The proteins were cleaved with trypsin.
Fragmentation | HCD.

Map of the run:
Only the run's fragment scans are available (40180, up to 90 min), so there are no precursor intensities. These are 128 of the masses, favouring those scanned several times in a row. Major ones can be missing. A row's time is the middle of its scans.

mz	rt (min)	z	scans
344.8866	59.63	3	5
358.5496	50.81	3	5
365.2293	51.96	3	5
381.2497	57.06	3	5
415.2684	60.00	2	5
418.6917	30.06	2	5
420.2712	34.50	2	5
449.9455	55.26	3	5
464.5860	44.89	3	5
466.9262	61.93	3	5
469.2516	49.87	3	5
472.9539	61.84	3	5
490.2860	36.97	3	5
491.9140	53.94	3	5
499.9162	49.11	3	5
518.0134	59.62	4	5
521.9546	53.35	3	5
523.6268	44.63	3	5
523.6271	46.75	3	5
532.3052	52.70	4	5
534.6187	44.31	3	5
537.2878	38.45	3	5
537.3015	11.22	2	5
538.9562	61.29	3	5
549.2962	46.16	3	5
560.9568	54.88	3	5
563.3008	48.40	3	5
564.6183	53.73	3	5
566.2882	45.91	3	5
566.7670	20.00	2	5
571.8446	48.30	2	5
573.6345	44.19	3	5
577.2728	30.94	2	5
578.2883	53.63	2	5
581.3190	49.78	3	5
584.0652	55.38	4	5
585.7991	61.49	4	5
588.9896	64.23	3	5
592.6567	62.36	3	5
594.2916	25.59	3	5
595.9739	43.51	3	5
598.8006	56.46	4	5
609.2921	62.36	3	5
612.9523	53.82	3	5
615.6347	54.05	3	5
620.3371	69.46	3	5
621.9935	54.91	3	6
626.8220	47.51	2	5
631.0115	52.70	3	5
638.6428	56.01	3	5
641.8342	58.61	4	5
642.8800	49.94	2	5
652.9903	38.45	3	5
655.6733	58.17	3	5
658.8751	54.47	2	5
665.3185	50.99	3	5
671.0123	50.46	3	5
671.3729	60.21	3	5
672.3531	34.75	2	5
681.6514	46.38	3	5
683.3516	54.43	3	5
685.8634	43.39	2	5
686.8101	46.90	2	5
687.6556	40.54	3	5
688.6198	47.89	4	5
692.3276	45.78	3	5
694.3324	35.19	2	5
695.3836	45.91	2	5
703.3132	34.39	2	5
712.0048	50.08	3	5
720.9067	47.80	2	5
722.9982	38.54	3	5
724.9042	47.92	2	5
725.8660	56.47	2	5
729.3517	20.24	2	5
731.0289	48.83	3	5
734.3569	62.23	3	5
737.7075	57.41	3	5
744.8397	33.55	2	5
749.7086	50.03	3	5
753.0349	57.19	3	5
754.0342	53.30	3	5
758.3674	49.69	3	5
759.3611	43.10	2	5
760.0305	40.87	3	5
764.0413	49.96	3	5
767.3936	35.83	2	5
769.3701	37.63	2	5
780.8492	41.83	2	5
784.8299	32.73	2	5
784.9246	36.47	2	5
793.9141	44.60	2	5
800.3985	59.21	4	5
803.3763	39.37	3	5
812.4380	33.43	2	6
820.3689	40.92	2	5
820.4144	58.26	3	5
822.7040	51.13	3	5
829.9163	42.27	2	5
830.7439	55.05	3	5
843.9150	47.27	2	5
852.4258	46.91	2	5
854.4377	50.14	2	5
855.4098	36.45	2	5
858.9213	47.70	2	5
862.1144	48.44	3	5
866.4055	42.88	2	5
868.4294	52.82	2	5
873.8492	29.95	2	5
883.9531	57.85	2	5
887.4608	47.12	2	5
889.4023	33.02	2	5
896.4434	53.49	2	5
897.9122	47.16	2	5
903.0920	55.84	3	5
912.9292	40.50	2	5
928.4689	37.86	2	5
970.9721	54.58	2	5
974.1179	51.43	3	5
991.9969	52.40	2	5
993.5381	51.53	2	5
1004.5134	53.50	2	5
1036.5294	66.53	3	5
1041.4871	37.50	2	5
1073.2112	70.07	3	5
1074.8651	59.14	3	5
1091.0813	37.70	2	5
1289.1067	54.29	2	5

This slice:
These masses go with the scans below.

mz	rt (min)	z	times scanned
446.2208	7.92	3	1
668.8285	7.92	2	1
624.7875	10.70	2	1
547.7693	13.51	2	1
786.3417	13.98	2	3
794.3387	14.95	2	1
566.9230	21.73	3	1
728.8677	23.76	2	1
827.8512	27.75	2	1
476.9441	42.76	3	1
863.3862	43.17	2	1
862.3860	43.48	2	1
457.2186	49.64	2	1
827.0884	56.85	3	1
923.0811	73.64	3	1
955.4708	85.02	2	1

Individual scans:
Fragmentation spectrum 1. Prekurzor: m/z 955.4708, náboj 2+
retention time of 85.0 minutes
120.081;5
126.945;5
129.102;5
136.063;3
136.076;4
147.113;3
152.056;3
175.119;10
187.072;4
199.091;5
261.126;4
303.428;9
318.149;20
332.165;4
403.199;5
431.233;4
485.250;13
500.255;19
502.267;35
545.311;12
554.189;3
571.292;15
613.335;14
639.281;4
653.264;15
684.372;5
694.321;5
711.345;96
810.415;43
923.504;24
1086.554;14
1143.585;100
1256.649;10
Identified fragments: none
Best candidate: not identified

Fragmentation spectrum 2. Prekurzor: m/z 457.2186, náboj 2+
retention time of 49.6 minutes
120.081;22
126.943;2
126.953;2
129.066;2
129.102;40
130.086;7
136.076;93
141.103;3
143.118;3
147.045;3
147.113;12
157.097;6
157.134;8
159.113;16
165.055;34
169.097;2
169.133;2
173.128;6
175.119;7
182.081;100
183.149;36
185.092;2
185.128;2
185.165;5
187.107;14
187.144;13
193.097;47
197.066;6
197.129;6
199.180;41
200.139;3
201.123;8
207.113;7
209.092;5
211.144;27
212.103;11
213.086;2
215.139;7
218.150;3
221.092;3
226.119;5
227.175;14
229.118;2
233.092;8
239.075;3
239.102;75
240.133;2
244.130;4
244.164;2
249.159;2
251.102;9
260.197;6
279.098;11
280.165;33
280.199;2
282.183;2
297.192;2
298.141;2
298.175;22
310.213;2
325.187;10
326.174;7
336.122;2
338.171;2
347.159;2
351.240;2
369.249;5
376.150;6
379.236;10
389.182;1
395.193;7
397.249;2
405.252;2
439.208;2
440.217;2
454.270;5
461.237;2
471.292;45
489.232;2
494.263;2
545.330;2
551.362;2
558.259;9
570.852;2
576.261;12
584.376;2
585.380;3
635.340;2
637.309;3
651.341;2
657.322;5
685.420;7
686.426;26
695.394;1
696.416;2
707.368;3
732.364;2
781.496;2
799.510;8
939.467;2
Identified fragments:
182.081	y(1)
239.102	y(2)
338.171	y(3)
635.340	y(6)
279.098	b(2)
376.150	b(3)
489.232	b(4)
576.261	b(5)
221.092	y(2)-H2O
558.259	b(5)-H2O
657.322	b(6)-H2O
251.102	a(2)
461.237	a(4)
226.119	internal SVG-H2O
244.130	internal SVG
280.165	internal PLS-H2O
298.175	internal PLS
136.076	imm Y
Best candidate: YDPLSVGY
Match probability: 0.99

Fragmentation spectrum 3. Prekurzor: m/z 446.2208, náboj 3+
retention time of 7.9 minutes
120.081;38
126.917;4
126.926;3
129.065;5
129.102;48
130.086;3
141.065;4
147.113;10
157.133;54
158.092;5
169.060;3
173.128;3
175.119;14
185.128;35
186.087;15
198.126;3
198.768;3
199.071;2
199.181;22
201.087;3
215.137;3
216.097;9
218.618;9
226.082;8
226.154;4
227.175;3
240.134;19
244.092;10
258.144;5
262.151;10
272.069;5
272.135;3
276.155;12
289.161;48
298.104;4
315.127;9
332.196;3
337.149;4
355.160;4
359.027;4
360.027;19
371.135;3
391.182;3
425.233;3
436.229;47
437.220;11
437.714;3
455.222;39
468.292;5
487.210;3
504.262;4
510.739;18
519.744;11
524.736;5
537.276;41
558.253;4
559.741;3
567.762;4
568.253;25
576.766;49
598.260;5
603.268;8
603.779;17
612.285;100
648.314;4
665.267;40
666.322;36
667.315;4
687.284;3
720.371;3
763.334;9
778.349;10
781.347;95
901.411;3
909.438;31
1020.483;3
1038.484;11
Identified fragments:
175.119	y(1)
289.161	y(3)
436.229	y(4)
218.618	y(4)^2
537.276	y(5)
666.322	y(6)
781.347	y(7)
391.182	y(7)^2
909.438	y(8)
455.222	y(8)^2
1038.484	y(9)
519.744	y(9)^2
576.766	y(10)^2
612.285	y(11)^2
185.128	b(2)
158.092	y(1)-NH3
272.135	y(3)-NH3
648.314	y(6)-H2O
763.334	y(7)-H2O
1020.483	y(9)-H2O
510.739	y(9)-H2O^2
567.762	y(10)-H2O^2
568.253	y(10)-NH3^2
603.779	y(11)-NH3^2
157.133	a(2)
186.087	internal AN
216.097	internal NE-CO
226.082	internal NE-H2O
240.134	internal EK-H2O
244.092	internal NE
258.144	internal EK
315.127	internal ANE
120.081	imm F
Best candidate: IANEKDETFGGR
Match probability: 0.99

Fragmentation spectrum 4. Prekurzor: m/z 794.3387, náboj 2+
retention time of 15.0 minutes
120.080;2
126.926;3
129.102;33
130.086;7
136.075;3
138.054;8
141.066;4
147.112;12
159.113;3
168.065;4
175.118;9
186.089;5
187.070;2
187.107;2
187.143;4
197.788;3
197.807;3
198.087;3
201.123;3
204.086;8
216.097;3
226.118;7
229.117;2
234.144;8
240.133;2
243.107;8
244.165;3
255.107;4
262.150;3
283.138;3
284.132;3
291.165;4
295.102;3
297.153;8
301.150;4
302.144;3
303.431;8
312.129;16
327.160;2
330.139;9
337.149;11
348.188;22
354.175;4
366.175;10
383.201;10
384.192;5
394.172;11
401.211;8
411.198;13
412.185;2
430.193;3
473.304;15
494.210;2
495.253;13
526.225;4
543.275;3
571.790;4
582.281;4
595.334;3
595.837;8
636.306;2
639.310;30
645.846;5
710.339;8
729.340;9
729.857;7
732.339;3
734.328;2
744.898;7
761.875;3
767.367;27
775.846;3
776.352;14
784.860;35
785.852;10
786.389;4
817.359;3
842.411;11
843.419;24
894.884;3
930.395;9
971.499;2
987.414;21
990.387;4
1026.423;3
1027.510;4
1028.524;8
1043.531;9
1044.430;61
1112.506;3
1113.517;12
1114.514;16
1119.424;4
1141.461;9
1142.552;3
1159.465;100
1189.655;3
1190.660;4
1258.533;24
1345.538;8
Identified fragments:
147.112	y(1)
234.144	y(2)
291.165	y(3)
348.188	y(4)
495.253	y(5)
582.281	y(6)
639.310	y(7)
710.339	y(8)
767.367	y(9)
384.192	y(9)^2
930.395	y(10)
987.414	y(11)
494.210	y(11)^2
1044.430	y(12)
1159.465	y(13)
1258.533	y(14)
186.089	b(3)
243.107	b(4)
330.139	b(5)
129.102	y(1)-H2O
130.086	y(1)-NH3
1026.423	y(12)-H2O
1141.461	y(13)-H2O
312.129	b(5)-H2O
411.198	b(6)-H2O
526.225	b(7)-H2O
302.144	a(5)
159.113	internal SV-CO
187.107	internal SV
198.087	internal AGS-H2O
216.097	internal AGS
120.080	imm F
Best candidate: GGAGSVDGGM(diox)GAGSFGGSK
Match probability: 0.90

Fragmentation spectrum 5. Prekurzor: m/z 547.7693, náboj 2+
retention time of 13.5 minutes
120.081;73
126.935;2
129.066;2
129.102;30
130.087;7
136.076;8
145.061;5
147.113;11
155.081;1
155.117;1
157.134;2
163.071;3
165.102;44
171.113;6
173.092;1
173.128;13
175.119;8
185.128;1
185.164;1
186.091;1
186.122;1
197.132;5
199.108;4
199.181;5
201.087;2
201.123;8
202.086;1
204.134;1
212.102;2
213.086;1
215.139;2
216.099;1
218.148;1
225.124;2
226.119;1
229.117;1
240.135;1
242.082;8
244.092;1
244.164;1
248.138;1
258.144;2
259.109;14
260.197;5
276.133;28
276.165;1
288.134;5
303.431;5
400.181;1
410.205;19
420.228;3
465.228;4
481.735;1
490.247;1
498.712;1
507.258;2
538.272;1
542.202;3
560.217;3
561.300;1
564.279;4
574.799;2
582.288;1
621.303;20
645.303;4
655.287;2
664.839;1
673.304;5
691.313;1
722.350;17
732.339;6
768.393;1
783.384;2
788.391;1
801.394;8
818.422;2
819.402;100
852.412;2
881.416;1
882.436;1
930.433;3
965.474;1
Identified fragments:
147.113	y(1)
260.197	y(2)
420.228	y(3)
507.258	y(4)
564.279	y(5)
621.303	y(6)
722.350	y(7)
819.402	y(8)
410.205	y(8)^2
276.133	b(2)
129.102	y(1)-H2O
130.087	y(1)-NH3
801.394	y(8)-H2O
930.433	y(9)-NH3
465.228	y(9)-H2O^2
259.109	b(2)-NH3
248.138	a(2)
145.061	internal GS
171.113	internal PT-CO
199.108	internal PT
216.099	internal TGG
226.119	internal QP
400.181	internal PTGGS
560.217	internal PTGGSC(cam)
120.081	imm F
Best candidate: FQPTGGSC(cam)IK
Match probability: 0.99

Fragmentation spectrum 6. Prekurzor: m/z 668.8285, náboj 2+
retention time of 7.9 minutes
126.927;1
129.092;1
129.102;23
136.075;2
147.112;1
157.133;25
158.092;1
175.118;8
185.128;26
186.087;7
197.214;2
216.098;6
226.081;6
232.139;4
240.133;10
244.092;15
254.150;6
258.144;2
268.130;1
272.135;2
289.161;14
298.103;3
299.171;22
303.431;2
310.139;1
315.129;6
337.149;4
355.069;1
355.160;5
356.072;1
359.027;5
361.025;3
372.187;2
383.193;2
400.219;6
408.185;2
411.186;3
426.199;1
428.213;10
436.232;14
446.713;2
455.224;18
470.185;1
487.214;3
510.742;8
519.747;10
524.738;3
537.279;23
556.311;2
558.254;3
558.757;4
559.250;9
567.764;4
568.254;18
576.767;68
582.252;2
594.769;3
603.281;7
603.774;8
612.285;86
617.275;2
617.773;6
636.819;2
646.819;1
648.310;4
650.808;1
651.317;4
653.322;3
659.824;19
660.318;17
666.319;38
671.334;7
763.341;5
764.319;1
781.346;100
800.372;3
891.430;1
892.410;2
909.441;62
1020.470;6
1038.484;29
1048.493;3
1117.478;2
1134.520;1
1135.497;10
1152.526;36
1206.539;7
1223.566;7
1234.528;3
The same neutral mass as scan 3, in a different charge state and at about the same time. Recurring here: scan 3's y(6), y(7), y(8), y(8)^2, y(9), y(9)^2, y(10)^2 and y(11)^2.
Identified fragments:
175.118	y(1)
232.139	y(2)
289.161	y(3)
436.232	y(4)
537.279	y(5)
666.319	y(6)
781.346	y(7)
909.441	y(8)
455.224	y(8)^2
1038.484	y(9)
519.747	y(9)^2
1152.526	y(10)
576.767	y(10)^2
1223.566	y(11)
612.285	y(11)^2
185.128	b(2)
299.171	b(3)
428.213	b(4)
556.311	b(5)
671.334	b(6)
800.372	b(7)
1048.493	b(9)
158.092	y(1)-NH3
272.135	y(3)-NH3
648.310	y(6)-H2O
763.341	y(7)-H2O
764.319	y(7)-NH3
891.430	y(8)-H2O
892.410	y(8)-NH3
446.713	y(8)-NH3^2
1020.470	y(9)-H2O
510.742	y(9)-H2O^2
1134.520	y(10)-H2O
1135.497	y(10)-NH3
567.764	y(10)-H2O^2
568.254	y(10)-NH3^2
1206.539	y(11)-NH3
603.281	y(11)-H2O^2
603.774	y(11)-NH3^2
411.186	b(4)-NH3
653.322	b(6)-H2O
157.133	a(2)
400.219	a(4)
659.824	precursor-H2O^2
660.318	precursor-NH3^2
186.087	internal AN
216.098	internal NE-CO
226.081	internal NE-H2O
240.133	internal EK-H2O
244.092	internal NE
258.144	internal EK
315.129	internal ANE
372.187	internal NEK
487.214	internal NEKD
Best candidate: IANEKDETFGGR
Match probability: 0.99

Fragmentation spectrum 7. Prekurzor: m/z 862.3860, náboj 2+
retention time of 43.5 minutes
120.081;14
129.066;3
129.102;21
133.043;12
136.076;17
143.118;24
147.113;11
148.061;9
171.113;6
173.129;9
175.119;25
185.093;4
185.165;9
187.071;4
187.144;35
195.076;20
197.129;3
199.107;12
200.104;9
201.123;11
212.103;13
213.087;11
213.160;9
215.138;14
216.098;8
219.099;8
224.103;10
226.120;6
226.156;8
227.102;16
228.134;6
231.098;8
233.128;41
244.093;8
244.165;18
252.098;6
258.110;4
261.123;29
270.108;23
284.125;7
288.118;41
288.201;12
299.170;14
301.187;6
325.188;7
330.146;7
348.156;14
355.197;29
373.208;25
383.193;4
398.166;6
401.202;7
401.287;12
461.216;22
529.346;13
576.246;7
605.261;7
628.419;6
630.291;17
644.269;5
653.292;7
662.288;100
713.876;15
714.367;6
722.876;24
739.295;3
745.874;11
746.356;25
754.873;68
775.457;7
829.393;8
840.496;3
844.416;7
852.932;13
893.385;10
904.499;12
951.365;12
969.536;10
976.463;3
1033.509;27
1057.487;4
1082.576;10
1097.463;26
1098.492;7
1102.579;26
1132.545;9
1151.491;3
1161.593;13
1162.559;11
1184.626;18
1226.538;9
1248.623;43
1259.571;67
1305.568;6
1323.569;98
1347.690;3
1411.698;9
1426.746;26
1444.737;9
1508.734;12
Identified fragments:
147.113	y(1)
244.165	y(2)
301.187	y(3)
461.216	y(4)
576.246	y(5)
746.356	y(7)
893.385	y(8)
1097.463	y(10)
1323.569	y(12)
662.288	y(12)^2
231.098	b(2)
288.118	b(3)
401.202	b(4)
129.102	y(1)-H2O
226.156	y(2)-H2O
1259.571	y(12)-CH4SO
1305.568	y(12)-H2O
630.291	y(12)-CH4SO^2
213.087	b(2)-H2O
270.108	b(3)-H2O
383.193	b(4)-H2O
373.208	a(4)
284.125	internal PEG
120.081	imm F
133.043	imm C(cam)
Best candidate: ETGIPEGFM(ox)GLDC(cam)GPK
Match probability: 0.99

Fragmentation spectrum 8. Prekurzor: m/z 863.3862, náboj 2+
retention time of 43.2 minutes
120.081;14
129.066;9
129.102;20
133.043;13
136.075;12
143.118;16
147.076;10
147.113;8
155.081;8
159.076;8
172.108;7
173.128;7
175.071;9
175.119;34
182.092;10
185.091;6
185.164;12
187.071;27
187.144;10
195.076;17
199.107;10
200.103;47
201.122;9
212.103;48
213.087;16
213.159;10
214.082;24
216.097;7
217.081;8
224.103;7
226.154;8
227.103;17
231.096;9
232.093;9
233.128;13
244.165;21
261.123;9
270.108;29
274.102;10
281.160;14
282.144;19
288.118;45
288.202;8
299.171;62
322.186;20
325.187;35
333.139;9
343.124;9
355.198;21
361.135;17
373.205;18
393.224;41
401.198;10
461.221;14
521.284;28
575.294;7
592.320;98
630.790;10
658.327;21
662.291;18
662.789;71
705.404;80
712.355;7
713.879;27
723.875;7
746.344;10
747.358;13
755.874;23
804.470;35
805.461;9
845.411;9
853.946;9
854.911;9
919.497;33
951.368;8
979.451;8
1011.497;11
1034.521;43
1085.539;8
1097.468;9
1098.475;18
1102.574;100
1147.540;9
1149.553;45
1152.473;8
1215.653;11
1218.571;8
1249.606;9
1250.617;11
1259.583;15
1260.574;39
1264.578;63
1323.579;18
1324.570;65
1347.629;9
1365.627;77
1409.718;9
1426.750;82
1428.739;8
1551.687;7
Identified fragments:
147.113	y(1)
244.165	y(2)
461.221	y(4)
746.344	y(7)
1097.468	y(10)
1323.579	y(12)
662.291	y(12)^2
231.096	b(2)
288.118	b(3)
401.198	b(4)
129.102	y(1)-H2O
226.154	y(2)-H2O
213.087	b(2)-H2O
270.108	b(3)-H2O
373.205	a(4)
120.081	imm F
133.043	imm C(cam)
662.789	y(12)^2 13C
1098.475	y(10) 13C
Best candidate: ETGIPEGFM(ox)GLDC(cam)GPK as its M+2 isotope
Match probability: 0.85

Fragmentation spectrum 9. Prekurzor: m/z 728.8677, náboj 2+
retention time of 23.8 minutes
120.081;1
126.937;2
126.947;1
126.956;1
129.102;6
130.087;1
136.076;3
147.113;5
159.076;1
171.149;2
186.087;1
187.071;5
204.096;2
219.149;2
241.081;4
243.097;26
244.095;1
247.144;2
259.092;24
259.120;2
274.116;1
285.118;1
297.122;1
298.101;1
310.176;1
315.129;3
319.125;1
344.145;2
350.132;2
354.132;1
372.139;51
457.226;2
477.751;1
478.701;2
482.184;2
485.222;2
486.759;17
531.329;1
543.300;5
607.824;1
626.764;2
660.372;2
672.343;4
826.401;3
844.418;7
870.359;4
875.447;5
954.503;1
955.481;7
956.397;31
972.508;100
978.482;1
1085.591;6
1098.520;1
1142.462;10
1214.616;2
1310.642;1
Identified fragments:
147.113	y(1)
531.329	y(4)
660.372	y(5)
972.508	y(8)
486.759	y(8)^2
1085.591	y(9)
543.300	y(9)^2
607.824	y(10)^2
672.343	y(11)^2
243.097	b(2)
372.139	b(3)
485.222	b(4)
129.102	y(1)-H2O
130.087	y(1)-NH3
954.503	y(8)-H2O
955.481	y(8)-NH3
477.751	y(8)-H2O^2
354.132	b(3)-H2O
344.145	a(3)
457.226	a(4)
241.081	internal EE-H2O
259.092	internal EE
Best candidate: (ac)-AEEIPNTERVEK
Match probability: 0.99

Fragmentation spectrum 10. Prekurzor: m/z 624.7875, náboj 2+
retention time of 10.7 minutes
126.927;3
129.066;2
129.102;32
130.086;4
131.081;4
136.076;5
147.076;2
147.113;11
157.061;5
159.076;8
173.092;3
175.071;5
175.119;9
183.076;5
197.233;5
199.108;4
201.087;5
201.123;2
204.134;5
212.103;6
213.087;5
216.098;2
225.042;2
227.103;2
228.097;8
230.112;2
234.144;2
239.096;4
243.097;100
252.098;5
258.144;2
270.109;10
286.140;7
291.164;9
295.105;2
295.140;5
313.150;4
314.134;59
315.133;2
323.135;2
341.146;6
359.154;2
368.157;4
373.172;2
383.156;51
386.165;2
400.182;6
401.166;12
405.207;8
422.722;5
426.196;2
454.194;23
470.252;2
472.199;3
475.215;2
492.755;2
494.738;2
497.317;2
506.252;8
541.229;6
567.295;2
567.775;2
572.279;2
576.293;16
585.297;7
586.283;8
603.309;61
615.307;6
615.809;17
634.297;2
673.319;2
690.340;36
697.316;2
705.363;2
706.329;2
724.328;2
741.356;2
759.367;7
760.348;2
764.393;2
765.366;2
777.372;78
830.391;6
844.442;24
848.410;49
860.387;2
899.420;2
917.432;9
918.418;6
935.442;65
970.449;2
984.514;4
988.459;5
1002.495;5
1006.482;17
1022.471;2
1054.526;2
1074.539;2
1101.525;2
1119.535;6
Identified fragments:
147.113	y(1)
204.134	y(2)
291.164	y(3)
405.207	y(4)
506.252	y(5)
603.309	y(6)
690.340	y(7)
777.372	y(8)
848.410	y(9)
935.442	y(10)
1006.482	y(11)
243.097	b(2)
314.134	b(3)
401.166	b(4)
472.199	b(5)
129.102	y(1)-H2O
130.086	y(1)-NH3
585.297	y(6)-H2O
586.283	y(6)-NH3
673.319	y(7)-NH3
759.367	y(8)-H2O
760.348	y(8)-NH3
830.391	y(9)-H2O
917.432	y(10)-H2O
918.418	y(10)-NH3
988.459	y(11)-H2O
494.738	y(11)-H2O^2
383.156	b(4)-H2O
454.194	b(5)-H2O
541.229	b(6)-H2O
286.140	a(3)
373.172	a(4)
131.081	internal AS-CO
147.076	internal SS-CO
157.061	internal SS-H2O
159.076	internal AS
173.092	internal EA-CO
175.071	internal SS
183.076	internal EA-H2O
199.108	internal PT
201.087	internal EA
212.103	internal ASA-H2O
216.098	internal TN
230.112	internal ASA
295.140	internal PTN-H2O
313.150	internal PTN
359.154	internal EASA
400.182	internal SPTN
Best candidate: (ac)-AEASASSPTNSGK
Match probability: 0.99

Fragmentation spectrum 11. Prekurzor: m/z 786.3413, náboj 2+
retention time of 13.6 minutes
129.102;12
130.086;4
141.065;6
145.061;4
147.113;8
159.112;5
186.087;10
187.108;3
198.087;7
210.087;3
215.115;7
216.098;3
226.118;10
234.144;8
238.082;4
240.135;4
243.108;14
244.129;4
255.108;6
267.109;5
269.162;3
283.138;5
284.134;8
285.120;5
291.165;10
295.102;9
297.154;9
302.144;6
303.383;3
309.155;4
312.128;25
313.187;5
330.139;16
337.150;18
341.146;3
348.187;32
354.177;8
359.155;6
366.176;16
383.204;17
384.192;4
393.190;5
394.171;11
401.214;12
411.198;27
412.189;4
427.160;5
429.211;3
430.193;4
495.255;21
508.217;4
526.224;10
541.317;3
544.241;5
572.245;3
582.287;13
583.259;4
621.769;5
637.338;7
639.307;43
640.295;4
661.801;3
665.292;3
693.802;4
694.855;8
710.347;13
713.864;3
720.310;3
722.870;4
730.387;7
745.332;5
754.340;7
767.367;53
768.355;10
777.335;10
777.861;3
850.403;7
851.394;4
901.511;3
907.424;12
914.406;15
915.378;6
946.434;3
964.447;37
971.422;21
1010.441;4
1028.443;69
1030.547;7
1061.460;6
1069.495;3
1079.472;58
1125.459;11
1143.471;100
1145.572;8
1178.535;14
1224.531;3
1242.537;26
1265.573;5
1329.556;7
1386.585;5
Compared with scan 4, this peptide measures about 15.99 Da lighter. Recurring here: scan 4's y(3), y(4), y(5), y(6), y(7), y(8), y(9) and y(9)^2. Moved by the same mass: that scan's y(10) to 914.406, y(11) to 971.422, y(12) to 1028.443, y(13) to 1143.471, y(14) to 1242.537.
Identified fragments:
147.113	y(1)
234.144	y(2)
291.165	y(3)
348.187	y(4)
495.255	y(5)
582.287	y(6)
639.307	y(7)
710.347	y(8)
767.367	y(9)
384.192	y(9)^2
914.406	y(10)
971.422	y(11)
1028.443	y(12)
1143.471	y(13)
572.245	y(13)^2
1242.537	y(14)
621.769	y(14)^2
1329.556	y(15)
665.292	y(15)^2
1386.585	y(16)
693.802	y(16)^2
186.087	b(3)
243.108	b(4)
330.139	b(5)
429.211	b(6)
544.241	b(7)
129.102	y(1)-H2O
130.086	y(1)-NH3
850.403	y(10)-CH4SO
907.424	y(11)-CH4SO
964.447	y(12)-CH4SO
1010.441	y(12)-H2O
1079.472	y(13)-CH4SO
1125.459	y(13)-H2O
1178.535	y(14)-CH4SO
1224.531	y(14)-H2O
1265.573	y(15)-CH4SO
661.801	y(16)-CH4SO^2
720.310	y(17)-H2O^2
312.128	b(5)-H2O
411.198	b(6)-H2O
526.224	b(7)-H2O
215.115	a(4)
302.144	a(5)
401.214	a(6)
754.340	precursor-CH4SO^2
777.335	precursor-H2O^2
145.061	internal GS
159.112	internal SV-CO
187.108	internal SV
198.087	internal AGS-H2O
216.098	internal AGS
226.118	internal GSV-H2O
244.129	internal GSV
359.155	internal GSVD
Best candidate: GGAGSVDGGM(ox)GAGSFGGSK
Match probability: 0.99

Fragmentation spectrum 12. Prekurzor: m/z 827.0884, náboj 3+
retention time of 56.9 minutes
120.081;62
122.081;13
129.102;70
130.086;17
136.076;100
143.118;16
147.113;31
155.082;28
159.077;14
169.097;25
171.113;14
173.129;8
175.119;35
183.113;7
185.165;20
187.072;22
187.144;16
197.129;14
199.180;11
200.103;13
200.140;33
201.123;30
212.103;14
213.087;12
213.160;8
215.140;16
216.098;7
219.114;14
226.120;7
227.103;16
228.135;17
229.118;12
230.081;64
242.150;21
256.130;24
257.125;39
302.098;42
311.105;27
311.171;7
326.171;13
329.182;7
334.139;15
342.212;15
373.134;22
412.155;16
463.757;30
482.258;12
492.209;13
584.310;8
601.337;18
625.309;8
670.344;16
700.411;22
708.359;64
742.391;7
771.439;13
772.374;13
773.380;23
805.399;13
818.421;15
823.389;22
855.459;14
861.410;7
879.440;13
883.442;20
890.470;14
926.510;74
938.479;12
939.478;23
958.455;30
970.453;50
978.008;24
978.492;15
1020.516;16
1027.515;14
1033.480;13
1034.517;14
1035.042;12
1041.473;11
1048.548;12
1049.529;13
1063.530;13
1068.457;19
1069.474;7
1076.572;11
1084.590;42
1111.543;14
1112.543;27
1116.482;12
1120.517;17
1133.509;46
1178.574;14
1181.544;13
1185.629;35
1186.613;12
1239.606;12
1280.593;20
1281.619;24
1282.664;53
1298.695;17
Identified fragments:
175.119	y(1)
700.411	y(7)
926.510	y(9)
463.757	y(9)^2
1084.590	y(11)
1185.629	y(12)
1298.695	y(13)
978.008	y(19)^2
311.105	b(2)
412.155	b(3)
1068.457	b(9)
1181.544	b(10)
584.310	y(12)-H2O^2
1076.572	y(21)-NH3^2
256.130	internal GTP
302.098	internal EGD
136.076	imm Y
Best candidate: YM(ox)TLEEGDLILTGTPEGGSPVKR
Match probability: 0.90

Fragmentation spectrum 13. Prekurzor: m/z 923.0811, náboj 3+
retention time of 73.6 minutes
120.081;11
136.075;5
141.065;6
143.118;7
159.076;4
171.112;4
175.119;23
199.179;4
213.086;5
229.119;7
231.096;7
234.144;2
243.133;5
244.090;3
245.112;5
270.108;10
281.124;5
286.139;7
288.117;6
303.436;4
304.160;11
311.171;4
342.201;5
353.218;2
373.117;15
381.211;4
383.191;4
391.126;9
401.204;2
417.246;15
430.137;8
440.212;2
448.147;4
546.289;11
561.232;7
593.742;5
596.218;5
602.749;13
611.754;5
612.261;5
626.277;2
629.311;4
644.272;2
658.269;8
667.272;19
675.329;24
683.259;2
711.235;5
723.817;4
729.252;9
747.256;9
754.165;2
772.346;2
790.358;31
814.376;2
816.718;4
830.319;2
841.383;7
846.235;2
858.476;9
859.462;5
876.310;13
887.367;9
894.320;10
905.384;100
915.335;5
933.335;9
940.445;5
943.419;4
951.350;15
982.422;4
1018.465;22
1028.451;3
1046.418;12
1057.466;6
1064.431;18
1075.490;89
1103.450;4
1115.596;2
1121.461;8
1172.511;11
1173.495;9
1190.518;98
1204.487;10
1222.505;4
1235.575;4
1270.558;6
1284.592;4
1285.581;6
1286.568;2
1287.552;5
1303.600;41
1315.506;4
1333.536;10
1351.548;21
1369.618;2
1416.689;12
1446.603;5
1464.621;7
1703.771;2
Identified fragments:
175.119	y(1)
304.160	y(2)
417.246	y(3)
546.289	y(4)
675.329	y(5)
790.358	y(6)
905.384	y(7)
1018.465	y(8)
1075.490	y(9)
1190.518	y(10)
1303.600	y(11)
1416.689	y(12)
1703.771	y(15)
244.090	b(3)
391.126	b(4)
448.147	b(5)
747.256	b(8)
894.320	b(9)
951.350	b(10)
1064.431	b(11)
1121.461	b(12)
1222.505	b(13)
1351.548	b(14)
1464.621	b(15)
772.346	y(6)-H2O
887.367	y(7)-H2O
1057.466	y(9)-H2O
1172.511	y(10)-H2O
1173.495	y(10)-NH3
1285.581	y(11)-H2O
1286.568	y(11)-NH3
373.117	b(4)-H2O
430.137	b(5)-H2O
683.259	b(8)-CH4SO
729.252	b(8)-H2O
876.310	b(9)-H2O
933.335	b(10)-H2O
1046.418	b(11)-H2O
1103.450	b(12)-H2O
1204.487	b(13)-H2O
1287.552	b(14)-CH4SO
1333.536	b(14)-H2O
1446.603	b(15)-H2O
159.076	a(2)
143.118	internal GL-CO
171.112	internal GL
213.086	internal TE-H2O
229.119	internal LD
231.096	internal TE
243.133	internal EL
270.108	internal GTE-H2O
286.139	internal LDG
288.117	internal GTE
342.201	internal LLD
401.204	internal LGTE
120.081	imm F
Best candidate: EGGM(ox)GPSDFGLGTELLDGIDDEELER
Match probability: 0.99

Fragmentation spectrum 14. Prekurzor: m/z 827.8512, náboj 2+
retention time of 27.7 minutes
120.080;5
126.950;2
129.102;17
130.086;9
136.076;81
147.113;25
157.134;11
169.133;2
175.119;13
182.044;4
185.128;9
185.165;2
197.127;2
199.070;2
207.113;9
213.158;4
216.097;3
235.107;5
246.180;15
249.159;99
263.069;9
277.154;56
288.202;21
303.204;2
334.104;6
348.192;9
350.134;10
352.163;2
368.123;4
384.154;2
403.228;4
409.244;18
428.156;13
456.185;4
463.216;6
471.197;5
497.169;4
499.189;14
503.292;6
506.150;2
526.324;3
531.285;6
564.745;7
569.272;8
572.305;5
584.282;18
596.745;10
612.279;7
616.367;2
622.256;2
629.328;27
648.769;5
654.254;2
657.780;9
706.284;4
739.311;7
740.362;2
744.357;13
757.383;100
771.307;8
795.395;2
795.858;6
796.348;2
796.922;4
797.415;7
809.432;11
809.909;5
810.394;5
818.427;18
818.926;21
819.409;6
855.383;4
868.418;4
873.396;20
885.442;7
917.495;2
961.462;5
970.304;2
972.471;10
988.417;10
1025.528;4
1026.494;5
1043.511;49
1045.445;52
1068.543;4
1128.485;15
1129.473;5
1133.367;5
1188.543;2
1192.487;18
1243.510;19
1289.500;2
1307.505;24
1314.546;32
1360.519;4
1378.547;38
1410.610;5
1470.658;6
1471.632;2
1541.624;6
Identified fragments:
147.113	y(1)
246.180	y(2)
409.244	y(3)
572.305	y(4)
629.328	y(5)
744.357	y(6)
873.396	y(7)
988.417	y(8)
1045.445	y(9)
1192.487	y(10)
596.745	y(10)^2
1307.505	y(11)
654.254	y(11)^2
1378.547	y(12)
1541.624	y(13)
771.307	y(13)^2
277.154	b(2)
348.192	b(3)
463.216	b(4)
129.102	y(1)-H2O
130.086	y(1)-NH3
855.383	y(7)-H2O
1128.485	y(10)-CH4SO
564.745	y(10)-CH4SO^2
1243.510	y(11)-CH4SO
1289.500	y(11)-H2O
622.256	y(11)-CH4SO^2
1314.546	y(12)-CH4SO
1360.519	y(12)-H2O
739.311	y(13)-CH4SO^2
249.159	a(2)
207.113	internal YA-CO
235.107	internal YA
263.069	internal DM(ox)
334.104	internal ADM(ox)
350.134	internal YAD
384.154	internal GYY
497.169	internal YADM(ox)
136.076	imm Y
Best candidate: IYADM(ox)GDEDGYYVK
Match probability: 0.99

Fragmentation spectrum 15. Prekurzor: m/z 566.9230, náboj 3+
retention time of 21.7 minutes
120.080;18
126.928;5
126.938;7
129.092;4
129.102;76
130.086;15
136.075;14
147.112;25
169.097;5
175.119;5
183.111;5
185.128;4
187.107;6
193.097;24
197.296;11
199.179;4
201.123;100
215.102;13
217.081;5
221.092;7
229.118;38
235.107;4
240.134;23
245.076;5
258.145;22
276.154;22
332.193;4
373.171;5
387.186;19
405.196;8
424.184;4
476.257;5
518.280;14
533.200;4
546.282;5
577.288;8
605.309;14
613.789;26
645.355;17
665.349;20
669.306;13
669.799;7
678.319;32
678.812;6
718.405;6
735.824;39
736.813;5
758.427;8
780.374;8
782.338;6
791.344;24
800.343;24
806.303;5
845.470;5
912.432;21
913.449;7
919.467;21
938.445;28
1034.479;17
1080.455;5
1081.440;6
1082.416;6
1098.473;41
Identified fragments:
147.112	y(1)
276.154	y(2)
405.196	y(3)
518.280	y(4)
665.349	y(5)
780.374	y(6)
938.445	y(8)
1098.473	y(9)
613.789	y(10)^2
735.824	y(12)^2
800.343	y(13)^2
229.118	b(2)
129.102	y(1)-H2O
130.086	y(1)-NH3
258.145	y(2)-H2O
387.186	y(3)-H2O
1080.455	y(9)-H2O
1081.440	y(9)-NH3
669.306	y(11)-H2O^2
669.799	y(11)-NH3^2
791.344	y(13)-H2O^2
201.123	a(2)
217.081	internal TD
245.076	internal ED
373.171	internal DEK
533.200	internal DEKC(cam)
120.080	imm F
Best candidate: VEDEKC(cam)GTDFLEEK
Match probability: 0.99

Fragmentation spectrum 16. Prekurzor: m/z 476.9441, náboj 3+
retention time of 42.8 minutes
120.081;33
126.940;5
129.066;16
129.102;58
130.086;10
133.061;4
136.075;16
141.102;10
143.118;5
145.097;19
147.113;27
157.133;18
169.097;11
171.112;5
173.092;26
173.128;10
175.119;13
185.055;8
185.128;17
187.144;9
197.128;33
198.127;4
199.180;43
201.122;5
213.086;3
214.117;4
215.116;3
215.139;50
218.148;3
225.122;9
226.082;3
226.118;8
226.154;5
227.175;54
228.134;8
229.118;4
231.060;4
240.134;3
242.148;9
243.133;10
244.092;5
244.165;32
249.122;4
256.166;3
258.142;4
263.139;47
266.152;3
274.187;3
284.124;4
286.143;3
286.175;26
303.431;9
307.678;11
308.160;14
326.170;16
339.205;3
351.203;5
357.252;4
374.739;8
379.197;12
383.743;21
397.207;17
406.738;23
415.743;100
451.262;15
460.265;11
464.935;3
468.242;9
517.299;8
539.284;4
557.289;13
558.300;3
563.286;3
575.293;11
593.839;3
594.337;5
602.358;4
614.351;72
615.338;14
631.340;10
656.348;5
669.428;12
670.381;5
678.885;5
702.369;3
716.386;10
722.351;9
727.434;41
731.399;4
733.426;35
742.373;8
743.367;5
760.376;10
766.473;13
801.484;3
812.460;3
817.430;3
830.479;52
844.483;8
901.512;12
Identified fragments:
147.113	y(1)
244.165	y(2)
357.252	y(3)
615.338	y(5)
716.386	y(6)
817.430	y(7)
593.839	y(10)^2
678.885	y(12)^2
129.066	b(2)
242.148	b(3)
129.102	y(1)-H2O
130.086	y(1)-NH3
226.154	y(2)-H2O
670.381	y(12)-NH3^2
594.337	y(10)^2 13C
Best candidate: AGIKLQTTEELPK as its M+1 isotope
Match probability: 0.90

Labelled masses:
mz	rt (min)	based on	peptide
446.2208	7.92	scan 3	IANEKDETFGGR
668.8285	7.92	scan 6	IANEKDETFGGR
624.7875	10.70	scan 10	(ac)-AEASASSPTNSGK
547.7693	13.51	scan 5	FQPTGGSC(cam)IK
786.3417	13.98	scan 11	GGAGSVDGGM(ox)GAGSFGGSK
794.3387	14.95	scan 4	GGAGSVDGGM(diox)GAGSFGGSK
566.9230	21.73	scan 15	VEDEKC(cam)GTDFLEEK
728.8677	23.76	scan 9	(ac)-AEEIPNTERVEK
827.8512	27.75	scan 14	IYADM(ox)GDEDGYYVK
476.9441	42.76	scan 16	AGIKLQTTEELPK as its M+1 isotope
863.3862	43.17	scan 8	ETGIPEGFM(ox)GLDC(cam)GPK as its M+2 isotope
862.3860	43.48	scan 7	ETGIPEGFM(ox)GLDC(cam)GPK
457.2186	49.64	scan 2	YDPLSVGY
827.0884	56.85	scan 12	YM(ox)TLEEGDLILTGTPEGGSPVKR
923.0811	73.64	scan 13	EGGM(ox)GPSDFGLGTELLDGIDDEELER
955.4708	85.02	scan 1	unlabelled